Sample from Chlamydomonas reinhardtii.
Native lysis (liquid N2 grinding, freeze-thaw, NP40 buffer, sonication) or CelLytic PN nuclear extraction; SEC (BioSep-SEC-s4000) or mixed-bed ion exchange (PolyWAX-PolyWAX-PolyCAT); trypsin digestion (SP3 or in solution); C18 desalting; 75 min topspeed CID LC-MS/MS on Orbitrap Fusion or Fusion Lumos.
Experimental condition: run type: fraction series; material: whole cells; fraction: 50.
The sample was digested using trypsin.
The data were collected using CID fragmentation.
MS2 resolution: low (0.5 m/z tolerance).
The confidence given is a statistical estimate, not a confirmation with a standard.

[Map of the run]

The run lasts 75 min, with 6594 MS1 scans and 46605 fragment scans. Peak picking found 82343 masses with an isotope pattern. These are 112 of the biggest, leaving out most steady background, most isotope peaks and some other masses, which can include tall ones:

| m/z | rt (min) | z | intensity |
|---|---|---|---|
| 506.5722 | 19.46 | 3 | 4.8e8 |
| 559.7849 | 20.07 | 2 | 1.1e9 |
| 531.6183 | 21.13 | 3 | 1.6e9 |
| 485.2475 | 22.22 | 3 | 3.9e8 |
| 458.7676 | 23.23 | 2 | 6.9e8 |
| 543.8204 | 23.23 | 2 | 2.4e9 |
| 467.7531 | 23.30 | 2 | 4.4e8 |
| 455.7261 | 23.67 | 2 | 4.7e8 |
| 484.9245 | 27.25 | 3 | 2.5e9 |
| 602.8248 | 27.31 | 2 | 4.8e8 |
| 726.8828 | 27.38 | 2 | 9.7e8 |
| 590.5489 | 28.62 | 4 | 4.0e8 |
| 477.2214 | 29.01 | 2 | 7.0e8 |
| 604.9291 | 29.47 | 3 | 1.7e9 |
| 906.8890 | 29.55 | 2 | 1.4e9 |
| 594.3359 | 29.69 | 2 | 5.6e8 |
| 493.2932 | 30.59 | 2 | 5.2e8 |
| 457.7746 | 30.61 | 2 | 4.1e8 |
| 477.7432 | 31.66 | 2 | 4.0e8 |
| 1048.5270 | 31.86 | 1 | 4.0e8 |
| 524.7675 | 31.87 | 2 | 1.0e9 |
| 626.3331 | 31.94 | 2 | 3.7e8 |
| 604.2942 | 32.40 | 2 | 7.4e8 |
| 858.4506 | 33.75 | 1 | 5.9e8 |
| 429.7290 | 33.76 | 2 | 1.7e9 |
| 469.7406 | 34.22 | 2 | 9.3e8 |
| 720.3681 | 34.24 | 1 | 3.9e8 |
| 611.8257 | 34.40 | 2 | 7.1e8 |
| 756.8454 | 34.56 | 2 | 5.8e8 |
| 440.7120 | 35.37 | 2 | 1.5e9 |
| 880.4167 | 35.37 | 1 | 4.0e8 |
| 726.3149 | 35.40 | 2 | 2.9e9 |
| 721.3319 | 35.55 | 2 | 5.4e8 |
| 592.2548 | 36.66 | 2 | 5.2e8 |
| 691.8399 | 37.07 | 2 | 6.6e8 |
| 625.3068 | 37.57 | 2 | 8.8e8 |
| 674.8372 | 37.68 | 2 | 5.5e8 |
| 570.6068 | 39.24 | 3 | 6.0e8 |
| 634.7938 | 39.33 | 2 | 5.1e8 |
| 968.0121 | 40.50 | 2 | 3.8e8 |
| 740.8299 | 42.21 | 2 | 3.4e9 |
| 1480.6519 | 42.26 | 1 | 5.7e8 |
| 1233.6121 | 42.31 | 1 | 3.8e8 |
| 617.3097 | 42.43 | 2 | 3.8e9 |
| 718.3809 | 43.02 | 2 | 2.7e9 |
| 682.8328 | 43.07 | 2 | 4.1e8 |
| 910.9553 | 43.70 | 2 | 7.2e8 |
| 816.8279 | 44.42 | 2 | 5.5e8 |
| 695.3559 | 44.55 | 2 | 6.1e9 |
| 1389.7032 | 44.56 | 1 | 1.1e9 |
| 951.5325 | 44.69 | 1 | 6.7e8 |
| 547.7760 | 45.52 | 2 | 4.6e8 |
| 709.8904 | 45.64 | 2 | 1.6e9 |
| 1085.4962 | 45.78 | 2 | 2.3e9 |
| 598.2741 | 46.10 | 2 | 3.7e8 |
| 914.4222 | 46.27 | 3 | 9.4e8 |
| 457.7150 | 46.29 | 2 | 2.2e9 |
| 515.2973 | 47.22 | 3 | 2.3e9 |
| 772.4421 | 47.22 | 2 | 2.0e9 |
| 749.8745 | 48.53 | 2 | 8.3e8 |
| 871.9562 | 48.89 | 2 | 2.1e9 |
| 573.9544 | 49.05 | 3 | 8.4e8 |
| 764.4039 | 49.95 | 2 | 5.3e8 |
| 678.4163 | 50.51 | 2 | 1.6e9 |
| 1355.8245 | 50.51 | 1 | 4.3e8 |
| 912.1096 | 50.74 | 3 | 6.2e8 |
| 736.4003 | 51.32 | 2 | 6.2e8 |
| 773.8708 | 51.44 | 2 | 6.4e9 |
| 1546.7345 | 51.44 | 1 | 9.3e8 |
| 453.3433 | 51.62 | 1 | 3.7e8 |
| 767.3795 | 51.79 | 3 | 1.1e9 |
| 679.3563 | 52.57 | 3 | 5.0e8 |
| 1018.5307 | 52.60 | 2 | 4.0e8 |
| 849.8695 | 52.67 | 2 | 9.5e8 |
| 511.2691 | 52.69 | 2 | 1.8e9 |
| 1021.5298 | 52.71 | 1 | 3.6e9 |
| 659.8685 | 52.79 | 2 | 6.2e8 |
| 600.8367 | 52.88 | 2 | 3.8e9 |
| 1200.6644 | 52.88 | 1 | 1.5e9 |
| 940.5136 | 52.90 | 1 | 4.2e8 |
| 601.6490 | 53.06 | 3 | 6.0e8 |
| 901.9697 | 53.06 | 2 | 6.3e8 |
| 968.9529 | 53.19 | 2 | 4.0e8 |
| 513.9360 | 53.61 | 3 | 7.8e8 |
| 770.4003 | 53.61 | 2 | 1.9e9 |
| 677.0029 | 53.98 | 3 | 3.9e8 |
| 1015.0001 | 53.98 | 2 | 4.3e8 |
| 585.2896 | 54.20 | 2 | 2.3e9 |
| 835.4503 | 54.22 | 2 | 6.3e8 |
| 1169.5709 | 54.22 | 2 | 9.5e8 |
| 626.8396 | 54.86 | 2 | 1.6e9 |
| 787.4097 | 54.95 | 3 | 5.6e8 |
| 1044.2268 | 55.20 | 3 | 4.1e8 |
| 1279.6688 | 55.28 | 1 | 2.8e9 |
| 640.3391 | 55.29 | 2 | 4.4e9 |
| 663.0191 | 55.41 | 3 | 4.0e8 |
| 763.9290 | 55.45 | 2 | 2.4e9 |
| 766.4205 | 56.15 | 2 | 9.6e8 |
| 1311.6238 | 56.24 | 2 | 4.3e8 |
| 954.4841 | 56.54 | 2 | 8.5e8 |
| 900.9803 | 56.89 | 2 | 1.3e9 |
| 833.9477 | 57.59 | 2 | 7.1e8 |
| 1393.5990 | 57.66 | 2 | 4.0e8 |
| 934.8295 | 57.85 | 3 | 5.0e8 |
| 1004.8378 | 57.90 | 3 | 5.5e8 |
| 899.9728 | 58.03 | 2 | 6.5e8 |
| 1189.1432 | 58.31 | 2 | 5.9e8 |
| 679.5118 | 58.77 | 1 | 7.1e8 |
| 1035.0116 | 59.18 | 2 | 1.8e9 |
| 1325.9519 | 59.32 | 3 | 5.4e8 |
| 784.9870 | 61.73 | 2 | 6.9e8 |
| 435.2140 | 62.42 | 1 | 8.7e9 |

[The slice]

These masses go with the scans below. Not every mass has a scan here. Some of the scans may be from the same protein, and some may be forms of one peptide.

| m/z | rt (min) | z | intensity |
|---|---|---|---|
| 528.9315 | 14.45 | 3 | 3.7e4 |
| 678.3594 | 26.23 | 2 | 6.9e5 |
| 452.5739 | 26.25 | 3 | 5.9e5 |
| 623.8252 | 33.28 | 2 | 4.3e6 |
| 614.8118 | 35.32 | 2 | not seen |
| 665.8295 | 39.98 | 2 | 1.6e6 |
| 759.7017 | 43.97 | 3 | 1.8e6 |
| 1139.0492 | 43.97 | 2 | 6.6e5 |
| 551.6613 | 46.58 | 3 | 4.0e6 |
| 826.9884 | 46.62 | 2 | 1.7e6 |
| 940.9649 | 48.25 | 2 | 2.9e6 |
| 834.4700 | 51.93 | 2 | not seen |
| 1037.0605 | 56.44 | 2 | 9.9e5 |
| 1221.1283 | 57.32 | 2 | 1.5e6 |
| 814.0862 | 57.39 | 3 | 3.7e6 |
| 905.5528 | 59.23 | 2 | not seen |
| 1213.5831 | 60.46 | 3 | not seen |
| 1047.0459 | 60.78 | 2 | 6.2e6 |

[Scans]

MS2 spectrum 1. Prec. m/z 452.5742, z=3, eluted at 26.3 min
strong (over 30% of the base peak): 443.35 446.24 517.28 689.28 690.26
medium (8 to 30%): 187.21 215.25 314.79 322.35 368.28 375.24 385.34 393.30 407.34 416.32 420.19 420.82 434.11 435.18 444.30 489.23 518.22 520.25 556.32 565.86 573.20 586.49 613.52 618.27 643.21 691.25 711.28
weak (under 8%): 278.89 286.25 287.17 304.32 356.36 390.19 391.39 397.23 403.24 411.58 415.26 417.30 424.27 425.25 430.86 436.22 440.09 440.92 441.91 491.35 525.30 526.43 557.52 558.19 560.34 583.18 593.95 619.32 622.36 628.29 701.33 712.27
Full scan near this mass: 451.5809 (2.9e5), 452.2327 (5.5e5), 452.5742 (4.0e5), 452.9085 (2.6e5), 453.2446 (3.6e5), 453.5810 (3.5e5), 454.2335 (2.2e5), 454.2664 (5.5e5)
Call: KLGPEWQAAAER
How sure: 0.99
Source protein: tRNA (uracil(54)-C(5))-methyltransferase (CHLRE_01g021150v5, A0A2K3E624)
Peaks accounted for:
* 356.36 = b_6(2+)
* 368.28 = a_4
* 375.24 = y_3
* 416.32 = y_7(2+)
* 420.19 = b_7(2+)
* 446.24 = y_4
* 491.35 = b_9(2+)
* 517.28 = y_5
* 518.22 = y_5 M+1
* 525.30 = b_5
* 711.28 = b_6

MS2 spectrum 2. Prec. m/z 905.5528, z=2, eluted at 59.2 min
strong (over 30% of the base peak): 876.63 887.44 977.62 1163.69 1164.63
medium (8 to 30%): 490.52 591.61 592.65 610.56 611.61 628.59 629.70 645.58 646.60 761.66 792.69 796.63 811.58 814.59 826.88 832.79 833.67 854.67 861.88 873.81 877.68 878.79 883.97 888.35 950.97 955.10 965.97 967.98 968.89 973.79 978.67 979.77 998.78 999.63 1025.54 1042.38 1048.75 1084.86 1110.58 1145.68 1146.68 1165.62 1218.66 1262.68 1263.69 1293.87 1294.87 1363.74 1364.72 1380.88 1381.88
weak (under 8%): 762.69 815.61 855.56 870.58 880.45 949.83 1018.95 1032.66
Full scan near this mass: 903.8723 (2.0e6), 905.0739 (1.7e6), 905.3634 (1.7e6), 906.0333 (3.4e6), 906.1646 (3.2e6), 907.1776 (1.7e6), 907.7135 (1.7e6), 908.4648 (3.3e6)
Call: no confident match

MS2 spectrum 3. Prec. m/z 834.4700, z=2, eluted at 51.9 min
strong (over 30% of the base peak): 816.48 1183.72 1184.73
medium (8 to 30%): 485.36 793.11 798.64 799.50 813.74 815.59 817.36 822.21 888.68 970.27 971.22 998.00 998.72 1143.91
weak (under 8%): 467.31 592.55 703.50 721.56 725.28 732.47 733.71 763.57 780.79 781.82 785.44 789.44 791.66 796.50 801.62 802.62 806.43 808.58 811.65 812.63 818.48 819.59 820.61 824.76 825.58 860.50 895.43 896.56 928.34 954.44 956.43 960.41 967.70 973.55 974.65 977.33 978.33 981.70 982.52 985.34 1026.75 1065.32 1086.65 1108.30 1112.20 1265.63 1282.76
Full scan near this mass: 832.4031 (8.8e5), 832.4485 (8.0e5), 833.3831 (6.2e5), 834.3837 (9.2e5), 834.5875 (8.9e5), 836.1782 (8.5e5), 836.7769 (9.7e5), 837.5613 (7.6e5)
Call: GQSLVPLLQDGNLVSK
How sure: 0.99
Source protein: Uncharacterized protein (CHLRE_09g408851v5, A0A2K3DFG8)
Peaks accounted for:
* 467.31 = b_5-18
* 485.36 = b_5
* 732.47 = y_7
* 808.58 = b_8
* 860.50 = y_8
* 956.43 = y_9-17
* 973.55 = y_9
* 1086.65 = y_10
* 1183.72 = y_11
* 1184.73 = y_11 M+1
* 1282.76 = y_12

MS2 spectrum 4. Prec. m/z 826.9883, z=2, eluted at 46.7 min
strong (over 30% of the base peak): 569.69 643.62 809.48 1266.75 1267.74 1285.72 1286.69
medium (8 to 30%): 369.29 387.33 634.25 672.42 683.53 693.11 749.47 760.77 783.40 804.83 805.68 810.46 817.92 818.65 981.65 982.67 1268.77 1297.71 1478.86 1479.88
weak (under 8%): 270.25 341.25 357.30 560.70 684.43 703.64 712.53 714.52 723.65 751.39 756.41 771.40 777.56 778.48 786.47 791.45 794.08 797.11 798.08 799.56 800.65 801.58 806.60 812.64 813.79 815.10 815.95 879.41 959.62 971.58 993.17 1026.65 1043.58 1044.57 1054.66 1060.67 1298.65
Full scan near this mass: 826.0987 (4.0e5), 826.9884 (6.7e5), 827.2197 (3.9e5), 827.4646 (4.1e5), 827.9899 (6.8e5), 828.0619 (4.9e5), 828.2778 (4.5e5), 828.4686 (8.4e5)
Call: IVTSDRPGLLVDIVR
How sure: 0.90
Source protein: Uncharacterized protein (CHLRE_01g061077v5, A8JCS8)
Peaks accounted for:
* 369.29 = y_3-18
* 387.33 = y_3
* 569.69 = y_10(2+)
* 672.42 = b_6
* 714.52 = y_6
* 751.39 = b_7-18
* 809.48 = b_8-17
* 810.46 = b_8-17 M+1
* 817.92 = precursor-18(2+)
* 981.65 = y_9
* 982.67 = y_9 M+1
* 1266.75 = b_12
* 1267.74 = b_12 M+1
* 1478.86 = b_14
* 1479.88 = b_14 M+1

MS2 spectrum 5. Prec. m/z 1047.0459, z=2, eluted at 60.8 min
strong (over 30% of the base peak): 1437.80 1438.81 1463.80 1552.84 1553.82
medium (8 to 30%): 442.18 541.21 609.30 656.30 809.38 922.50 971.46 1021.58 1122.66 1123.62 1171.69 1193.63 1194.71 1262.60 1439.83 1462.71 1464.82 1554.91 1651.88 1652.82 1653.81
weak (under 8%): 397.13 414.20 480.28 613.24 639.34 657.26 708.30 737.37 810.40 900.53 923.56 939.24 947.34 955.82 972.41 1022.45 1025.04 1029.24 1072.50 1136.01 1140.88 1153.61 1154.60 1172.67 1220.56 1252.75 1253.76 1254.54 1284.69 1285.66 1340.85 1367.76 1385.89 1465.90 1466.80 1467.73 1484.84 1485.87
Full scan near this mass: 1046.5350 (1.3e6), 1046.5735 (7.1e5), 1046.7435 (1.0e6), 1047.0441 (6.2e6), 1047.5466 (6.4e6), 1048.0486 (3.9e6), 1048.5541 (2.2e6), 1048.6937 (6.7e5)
Call: IDNVVDPFATVLTVEFGEK
How sure: 0.99
Source protein: Uncharacterized protein (CHLRE_01g061077v5, A8JCS8)
Peaks accounted for:
* 414.20 = a_4
* 442.18 = b_4
* 480.28 = y_4
* 541.21 = b_5
* 609.30 = y_5
* 639.34 = b_6-17
* 656.30 = b_6
* 657.26 = b_6 M+1
* 708.30 = y_6
* 809.38 = y_7
* 810.40 = y_7 M+1
* 900.53 = b_8
* 922.50 = y_8
* 923.56 = y_8 M+1
* 971.46 = b_9
* 972.41 = b_9 M+1
* 1021.58 = y_9
* 1022.45 = y_9 M+1
* 1072.50 = b_10
* 1122.66 = y_10
* 1123.62 = y_10 M+1
* 1153.61 = b_11-18
* 1171.69 = b_11
* 1172.67 = b_11 M+1
* 1193.63 = y_11
* 1194.71 = y_11 M+1
* 1284.69 = b_12
* 1285.66 = b_12 M+1
* 1340.85 = y_12
* 1367.76 = b_13-18
* 1385.89 = b_13
* 1437.80 = y_13
* 1438.81 = y_13 M+1
* 1466.80 = b_14-18
* 1484.84 = b_14
* 1485.87 = b_14 M+1
* 1552.84 = y_14
* 1553.82 = y_14 M+1
* 1651.88 = y_15
* 1652.82 = y_15 M+1

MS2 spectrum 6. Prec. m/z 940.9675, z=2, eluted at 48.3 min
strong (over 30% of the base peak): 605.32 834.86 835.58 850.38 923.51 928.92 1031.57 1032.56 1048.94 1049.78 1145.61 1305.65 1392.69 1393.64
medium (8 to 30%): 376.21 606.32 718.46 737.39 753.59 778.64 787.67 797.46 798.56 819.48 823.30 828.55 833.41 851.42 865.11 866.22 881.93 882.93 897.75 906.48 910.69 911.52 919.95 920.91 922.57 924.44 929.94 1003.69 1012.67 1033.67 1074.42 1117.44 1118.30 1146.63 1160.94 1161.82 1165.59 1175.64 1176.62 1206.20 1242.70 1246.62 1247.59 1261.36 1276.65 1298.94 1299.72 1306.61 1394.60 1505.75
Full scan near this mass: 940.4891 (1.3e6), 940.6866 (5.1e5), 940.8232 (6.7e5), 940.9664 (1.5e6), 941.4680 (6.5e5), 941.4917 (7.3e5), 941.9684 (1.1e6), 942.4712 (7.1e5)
Call: IVYISC(cam)NPDTLC(cam)ANLK
How sure: 0.99
Source protein: tRNA (uracil(54)-C(5))-methyltransferase (CHLRE_01g021150v5, A0A2K3E624)
Peaks accounted for:
* 376.21 = b_3
* 605.32 = y_5
* 606.32 = y_5 M+1
* 718.46 = y_6
* 753.59 = y_13(2+)
* 819.48 = y_7
* 833.41 = b_7-17
* 834.86 = y_14(2+)
* 850.38 = b_7
* 851.42 = b_7 M+1
* 1031.57 = y_9
* 1032.56 = y_9 M+1
* 1145.61 = y_10
* 1146.63 = y_10 M+1
* 1276.65 = b_11
* 1305.65 = y_11
* 1306.61 = y_11 M+1
* 1392.69 = y_12
* 1393.64 = y_12 M+1
* 1505.75 = y_13

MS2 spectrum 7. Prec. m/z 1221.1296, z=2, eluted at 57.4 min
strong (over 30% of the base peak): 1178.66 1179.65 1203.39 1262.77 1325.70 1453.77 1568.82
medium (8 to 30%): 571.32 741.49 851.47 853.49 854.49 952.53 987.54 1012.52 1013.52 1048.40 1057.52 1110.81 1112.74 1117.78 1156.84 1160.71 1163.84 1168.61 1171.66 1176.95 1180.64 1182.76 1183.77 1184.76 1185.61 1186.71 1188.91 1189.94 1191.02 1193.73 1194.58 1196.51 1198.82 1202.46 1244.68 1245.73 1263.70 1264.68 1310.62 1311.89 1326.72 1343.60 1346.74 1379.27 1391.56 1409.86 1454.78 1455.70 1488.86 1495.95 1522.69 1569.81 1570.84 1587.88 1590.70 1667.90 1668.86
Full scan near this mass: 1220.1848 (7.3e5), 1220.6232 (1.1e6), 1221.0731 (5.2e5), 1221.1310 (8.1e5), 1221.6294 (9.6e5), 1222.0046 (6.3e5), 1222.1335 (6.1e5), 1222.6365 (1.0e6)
Call: MTILNSLVDKFPEVGEAFASGSK at M+1
How sure: 0.90
Source protein: Uncharacterized protein (CHLRE_01g061077v5, A8JCS8)
Peaks accounted for:
* 853.49 = y_9
* 952.53 = y_10
* 987.54 = b_9
* 1178.66 = y_12
* 1179.65 = y_12 M+1
* 1244.68 = b_11-18
* 1262.77 = b_11
* 1263.70 = b_11 M+1
* 1325.70 = y_13
* 1326.72 = y_13 M+1
* 1453.77 = y_14
* 1454.78 = y_14 M+1
* 1488.86 = b_13
* 1568.82 = y_15
* 1569.81 = y_15 M+1
* 1587.88 = b_14
* 1667.90 = y_16
* 1668.86 = y_16 M+1

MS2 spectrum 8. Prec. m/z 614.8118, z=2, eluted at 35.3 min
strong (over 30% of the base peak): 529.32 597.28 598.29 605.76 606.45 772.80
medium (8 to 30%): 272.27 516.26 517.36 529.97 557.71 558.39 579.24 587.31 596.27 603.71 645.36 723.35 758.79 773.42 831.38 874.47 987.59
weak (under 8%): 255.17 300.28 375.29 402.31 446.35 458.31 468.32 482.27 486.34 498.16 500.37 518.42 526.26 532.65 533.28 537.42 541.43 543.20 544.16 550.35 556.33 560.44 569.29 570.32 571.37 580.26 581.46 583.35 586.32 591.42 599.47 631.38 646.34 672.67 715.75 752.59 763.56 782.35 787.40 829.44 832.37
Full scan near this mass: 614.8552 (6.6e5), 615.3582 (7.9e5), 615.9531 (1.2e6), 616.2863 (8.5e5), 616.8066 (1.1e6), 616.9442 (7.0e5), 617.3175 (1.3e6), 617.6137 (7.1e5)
Call: LGPEWQAAAER at M+1
How sure: 0.90
Source protein: tRNA (uracil(54)-C(5))-methyltransferase (CHLRE_01g021150v5, A0A2K3E624)
Peaks accounted for:
* 375.29 = y_3
* 446.35 = y_4
* 529.32 = y_9(2+)
* 557.71 = y_10(2+)
* 583.35 = b_5
* 605.76 = precursor-18(2+)
* 645.36 = y_6
* 646.34 = y_6 M+1
* 782.35 = b_7
* 831.38 = y_7
* 832.37 = y_7 M+1

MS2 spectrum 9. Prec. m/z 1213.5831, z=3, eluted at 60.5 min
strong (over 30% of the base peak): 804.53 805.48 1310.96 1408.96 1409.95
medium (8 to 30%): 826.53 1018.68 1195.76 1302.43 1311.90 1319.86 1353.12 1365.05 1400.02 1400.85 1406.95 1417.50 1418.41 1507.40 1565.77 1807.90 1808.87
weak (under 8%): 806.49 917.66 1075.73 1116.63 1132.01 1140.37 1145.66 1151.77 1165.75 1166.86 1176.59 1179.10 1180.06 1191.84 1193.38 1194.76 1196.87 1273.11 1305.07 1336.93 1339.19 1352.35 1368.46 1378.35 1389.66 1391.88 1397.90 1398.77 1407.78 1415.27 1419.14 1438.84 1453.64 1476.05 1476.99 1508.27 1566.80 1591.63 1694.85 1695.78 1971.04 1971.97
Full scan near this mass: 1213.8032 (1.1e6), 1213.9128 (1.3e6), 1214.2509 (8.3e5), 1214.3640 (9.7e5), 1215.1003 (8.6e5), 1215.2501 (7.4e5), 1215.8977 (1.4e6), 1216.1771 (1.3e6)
Call: EAAAAAAGGGVGPEDDLLELYC(cam)GNGNFTIPLSANFR at M+1
How sure: 0.65
Next best: EAAAAAAGGGVGPEDDLLELYC(cam)GN(deam)GNFTIPLSANFR (0.20); none of these (0.15)
The 1 Da shift has two readings: isotope or deamidation.
Source protein: tRNA (uracil(54)-C(5))-methyltransferase (CHLRE_01g021150v5, A0A2K3E624)
Fragments explained for the first candidate:
* 804.53 = y_7
* 805.48 = y_7 M+1
* 826.53 = b_11
* 917.66 = y_8
* 1018.68 = y_9
* 1151.77 = b_24(2+)
* 1165.75 = y_10
* 1166.86 = y_10 M+1
* 1310.96 = b_27(2+)
* 1319.86 = y_12-17
* 1336.93 = y_12
* 1378.35 = y_24(2+)
* 1406.95 = y_25(2+)
* 1408.96 = b_29-18(2+)
* 1417.50 = b_29(2+)
* 1565.77 = b_18
* 1566.80 = b_18 M+1
* 1694.85 = b_19
* 1695.78 = b_19 M+1
* 1807.90 = b_20
* 1808.87 = b_20 M+1
* 1971.04 = b_21
* 1971.97 = b_21 M+1

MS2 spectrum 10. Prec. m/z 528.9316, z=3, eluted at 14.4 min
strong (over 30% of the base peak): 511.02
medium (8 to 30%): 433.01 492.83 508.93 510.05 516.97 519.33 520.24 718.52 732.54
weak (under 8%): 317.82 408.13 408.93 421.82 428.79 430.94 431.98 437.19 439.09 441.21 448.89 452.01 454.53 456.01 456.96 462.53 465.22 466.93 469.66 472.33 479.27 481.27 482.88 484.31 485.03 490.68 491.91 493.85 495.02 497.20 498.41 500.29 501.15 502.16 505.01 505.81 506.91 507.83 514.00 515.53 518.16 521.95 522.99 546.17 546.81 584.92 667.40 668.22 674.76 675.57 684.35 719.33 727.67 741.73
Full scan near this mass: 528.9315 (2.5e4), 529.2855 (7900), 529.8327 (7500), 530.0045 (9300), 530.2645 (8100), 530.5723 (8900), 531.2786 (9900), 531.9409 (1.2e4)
Call: no confident match

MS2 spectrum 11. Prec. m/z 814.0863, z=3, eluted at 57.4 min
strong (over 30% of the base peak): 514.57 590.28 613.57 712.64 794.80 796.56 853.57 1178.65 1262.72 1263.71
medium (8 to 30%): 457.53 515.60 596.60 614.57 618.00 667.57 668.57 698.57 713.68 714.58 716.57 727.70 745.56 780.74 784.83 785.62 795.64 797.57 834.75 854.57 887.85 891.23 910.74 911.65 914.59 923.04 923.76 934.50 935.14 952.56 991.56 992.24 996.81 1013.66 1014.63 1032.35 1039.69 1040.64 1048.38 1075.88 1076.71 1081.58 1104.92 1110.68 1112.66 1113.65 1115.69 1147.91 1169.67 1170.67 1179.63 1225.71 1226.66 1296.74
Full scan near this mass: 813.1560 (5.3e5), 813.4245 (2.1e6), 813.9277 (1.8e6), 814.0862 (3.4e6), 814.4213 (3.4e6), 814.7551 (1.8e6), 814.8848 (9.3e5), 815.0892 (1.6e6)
Call: MTILNSLVDKFPEVGEAFASGSK
How sure: 0.99
Source protein: Uncharacterized protein (CHLRE_01g061077v5, A8JCS8)
Peaks accounted for:
* 590.28 = y_12(2+)
* 596.60 = y_6
* 667.57 = y_7
* 727.70 = y_14(2+)
* 794.80 = b_14(2+)
* 796.56 = y_8
* 797.57 = y_8 M+1
* 834.75 = y_16(2+)
* 853.57 = y_9
* 887.85 = b_16(2+)
* 891.23 = y_17(2+)
* 923.04 = b_17(2+)
* 934.50 = y_18(2+) or y_10-18
* 952.56 = y_10
* 991.56 = y_19(2+)
* 996.81 = b_18(2+)
* 1032.35 = b_19(2+)
* 1048.38 = y_20(2+)
* 1075.88 = b_20(2+)
* 1081.58 = y_11
* 1104.92 = y_21(2+)
* 1115.69 = b_10
* 1147.91 = b_22(2+)
* 1178.65 = y_12
* 1179.63 = y_12 M+1
* 1262.72 = b_11
* 1263.71 = b_11 M+1

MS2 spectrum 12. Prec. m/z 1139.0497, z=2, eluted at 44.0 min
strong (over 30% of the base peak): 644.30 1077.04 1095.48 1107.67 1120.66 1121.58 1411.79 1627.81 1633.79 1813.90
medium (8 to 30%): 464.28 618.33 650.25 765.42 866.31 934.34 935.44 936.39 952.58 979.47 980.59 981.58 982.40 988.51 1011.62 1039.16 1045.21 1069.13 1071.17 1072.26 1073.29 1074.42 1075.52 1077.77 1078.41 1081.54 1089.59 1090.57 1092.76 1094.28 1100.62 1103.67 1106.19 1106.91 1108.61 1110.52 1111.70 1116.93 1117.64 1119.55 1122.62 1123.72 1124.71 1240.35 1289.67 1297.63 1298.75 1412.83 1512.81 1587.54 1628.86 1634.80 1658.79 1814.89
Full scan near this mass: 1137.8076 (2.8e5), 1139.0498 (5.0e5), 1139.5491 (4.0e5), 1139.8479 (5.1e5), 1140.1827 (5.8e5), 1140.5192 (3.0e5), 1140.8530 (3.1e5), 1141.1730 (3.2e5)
Call: RATISDGSTVFYITDADTSEK
How sure: 0.90
Source protein: Uncharacterized protein (CHLRE_01g061077v5, A8JCS8)
Peaks accounted for:
* 464.28 = y_4
* 644.30 = b_6
* 650.25 = y_6
* 765.42 = y_7
* 866.31 = y_8
* 979.47 = y_9
* 980.59 = y_9 M+1
* 988.51 = b_10
* 1117.64 = b_11-18
* 1289.67 = y_11
* 1298.75 = b_12
* 1411.79 = b_13
* 1412.83 = b_13 M+1
* 1512.81 = b_14
* 1627.81 = b_15
* 1628.86 = b_15 M+1
* 1633.79 = y_15
* 1634.80 = y_15 M+1
* 1813.90 = b_17
* 1814.89 = b_17 M+1

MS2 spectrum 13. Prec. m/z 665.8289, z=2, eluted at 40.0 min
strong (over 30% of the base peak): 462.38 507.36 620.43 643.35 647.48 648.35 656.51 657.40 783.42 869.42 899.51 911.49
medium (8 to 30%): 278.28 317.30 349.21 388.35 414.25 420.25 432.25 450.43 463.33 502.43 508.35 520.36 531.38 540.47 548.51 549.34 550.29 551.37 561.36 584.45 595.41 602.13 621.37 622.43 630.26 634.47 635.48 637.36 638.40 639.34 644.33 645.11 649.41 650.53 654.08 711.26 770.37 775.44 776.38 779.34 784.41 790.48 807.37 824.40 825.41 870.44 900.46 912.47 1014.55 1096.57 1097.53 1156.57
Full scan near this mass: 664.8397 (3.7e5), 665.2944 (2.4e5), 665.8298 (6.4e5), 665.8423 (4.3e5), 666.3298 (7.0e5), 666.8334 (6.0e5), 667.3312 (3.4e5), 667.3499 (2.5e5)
Call: YAGQQYLGFQR
How sure: 0.99
Source protein: Uncharacterized protein (CHLRE_09g408851v5, A0A2K3DFG8)
Peaks accounted for:
* 420.25 = b_4
* 432.25 = y_3-18
* 450.43 = y_3
* 507.36 = y_4
* 508.35 = y_4 M+1
* 584.45 = y_10(2+)
* 620.43 = y_5
* 621.37 = y_5 M+1
* 656.51 = precursor-18(2+)
* 711.26 = b_6
* 783.42 = y_6
* 784.41 = y_6 M+1
* 807.37 = b_7-17
* 824.40 = b_7
* 825.41 = b_7 M+1
* 911.49 = y_7
* 912.47 = y_7 M+1
* 1096.57 = y_9
* 1097.53 = y_9 M+1
* 1156.57 = b_10

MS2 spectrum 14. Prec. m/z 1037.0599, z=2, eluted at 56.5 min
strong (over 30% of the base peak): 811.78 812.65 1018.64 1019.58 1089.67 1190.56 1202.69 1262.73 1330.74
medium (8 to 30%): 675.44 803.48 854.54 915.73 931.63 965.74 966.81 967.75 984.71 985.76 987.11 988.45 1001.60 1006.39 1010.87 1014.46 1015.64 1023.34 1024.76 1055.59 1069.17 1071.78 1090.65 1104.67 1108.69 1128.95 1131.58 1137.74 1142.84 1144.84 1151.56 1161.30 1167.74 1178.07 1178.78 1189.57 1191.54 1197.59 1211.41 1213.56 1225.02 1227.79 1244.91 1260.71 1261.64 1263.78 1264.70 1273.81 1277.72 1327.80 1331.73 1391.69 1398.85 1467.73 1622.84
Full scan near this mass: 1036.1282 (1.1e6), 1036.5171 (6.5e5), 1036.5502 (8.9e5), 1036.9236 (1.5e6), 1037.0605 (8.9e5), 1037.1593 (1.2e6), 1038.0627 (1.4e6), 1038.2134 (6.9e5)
Call: AALLFNLGALASQQGLQSDR
How sure: 0.99
Source protein: BRO1 domain-containing protein (CHLRE_01g004350v5, A0A2K3E4X9)
Peaks accounted for:
* 675.44 = y_6
* 803.48 = y_7
* 854.54 = b_9-17
* 931.63 = y_8
* 984.71 = b_10
* 1001.60 = y_9-17 or y_19(2+)
* 1018.64 = y_9
* 1019.58 = y_9 M+1
* 1089.67 = y_10
* 1090.65 = y_10 M+1
* 1142.84 = b_12
* 1202.69 = y_11
* 1273.81 = y_12
* 1330.74 = y_13
* 1331.73 = y_13 M+1
* 1398.85 = b_14

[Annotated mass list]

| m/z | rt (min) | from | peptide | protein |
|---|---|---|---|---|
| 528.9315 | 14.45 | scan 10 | no label | - |
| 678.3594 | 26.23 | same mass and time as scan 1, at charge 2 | KLGPEWQAAAER | tRNA (uracil(54)-C(5))-methyltransferase (A0A2K3E624) |
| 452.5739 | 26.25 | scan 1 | KLGPEWQAAAER | tRNA (uracil(54)-C(5))-methyltransferase (A0A2K3E624) |
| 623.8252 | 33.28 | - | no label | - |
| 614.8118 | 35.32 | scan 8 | LGPEWQAAAER at M+1 | tRNA (uracil(54)-C(5))-methyltransferase (A0A2K3E624) |
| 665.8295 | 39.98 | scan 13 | YAGQQYLGFQR | Uncharacterized protein (A0A2K3DFG8) |
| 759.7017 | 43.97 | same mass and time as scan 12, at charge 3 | RATISDGSTVFYITDADTSEK | Uncharacterized protein (A8JCS8) |
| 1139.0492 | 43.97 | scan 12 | RATISDGSTVFYITDADTSEK | Uncharacterized protein (A8JCS8) |
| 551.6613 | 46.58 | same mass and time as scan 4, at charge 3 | IVTSDRPGLLVDIVR | Uncharacterized protein (A8JCS8) |
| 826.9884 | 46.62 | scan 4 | IVTSDRPGLLVDIVR | Uncharacterized protein (A8JCS8) |
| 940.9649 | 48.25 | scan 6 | IVYISC(cam)NPDTLC(cam)ANLK | tRNA (uracil(54)-C(5))-methyltransferase (A0A2K3E624) |
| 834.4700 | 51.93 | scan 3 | GQSLVPLLQDGNLVSK | Uncharacterized protein (A0A2K3DFG8) |
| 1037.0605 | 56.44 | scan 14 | AALLFNLGALASQQGLQSDR | BRO1 domain-containing protein (A0A2K3E4X9) |
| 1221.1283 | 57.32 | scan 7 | MTILNSLVDKFPEVGEAFASGSK at M+1 | Uncharacterized protein (A8JCS8) |
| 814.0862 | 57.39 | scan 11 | MTILNSLVDKFPEVGEAFASGSK | Uncharacterized protein (A8JCS8) |
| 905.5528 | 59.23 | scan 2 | no label | - |
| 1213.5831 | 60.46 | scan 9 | EAAAAAAGGGVGPEDDLLELYC(cam)GNGNFTIPLSANFR at M+1 (uncertain) | tRNA (uracil(54)-C(5))-methyltransferase (A0A2K3E624) |
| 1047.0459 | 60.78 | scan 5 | IDNVVDPFATVLTVEFGEK | Uncharacterized protein (A8JCS8) |

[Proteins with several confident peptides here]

- Scans 1, 6, 8 and 9: 4 peptides of tRNA (uracil(54)-C(5))-methyltransferase (CHLRE_01g021150v5, A0A2K3E624). These scans cover residues 233-244, 344-379 and 473-488 of its 520 residues.
- Scans 3 and 13: 2 peptides of Uncharacterized protein (CHLRE_09g408851v5, A0A2K3DFG8). These scans cover residues 50-65 and 370-380 of its 441 residues.
- Scans 4, 5, 7, 11 and 12: 4 peptides of Uncharacterized protein (CHLRE_01g061077v5, A8JCS8). These scans cover residues 71-89, 109-129, 141-163 and 198-212 of its 273 residues.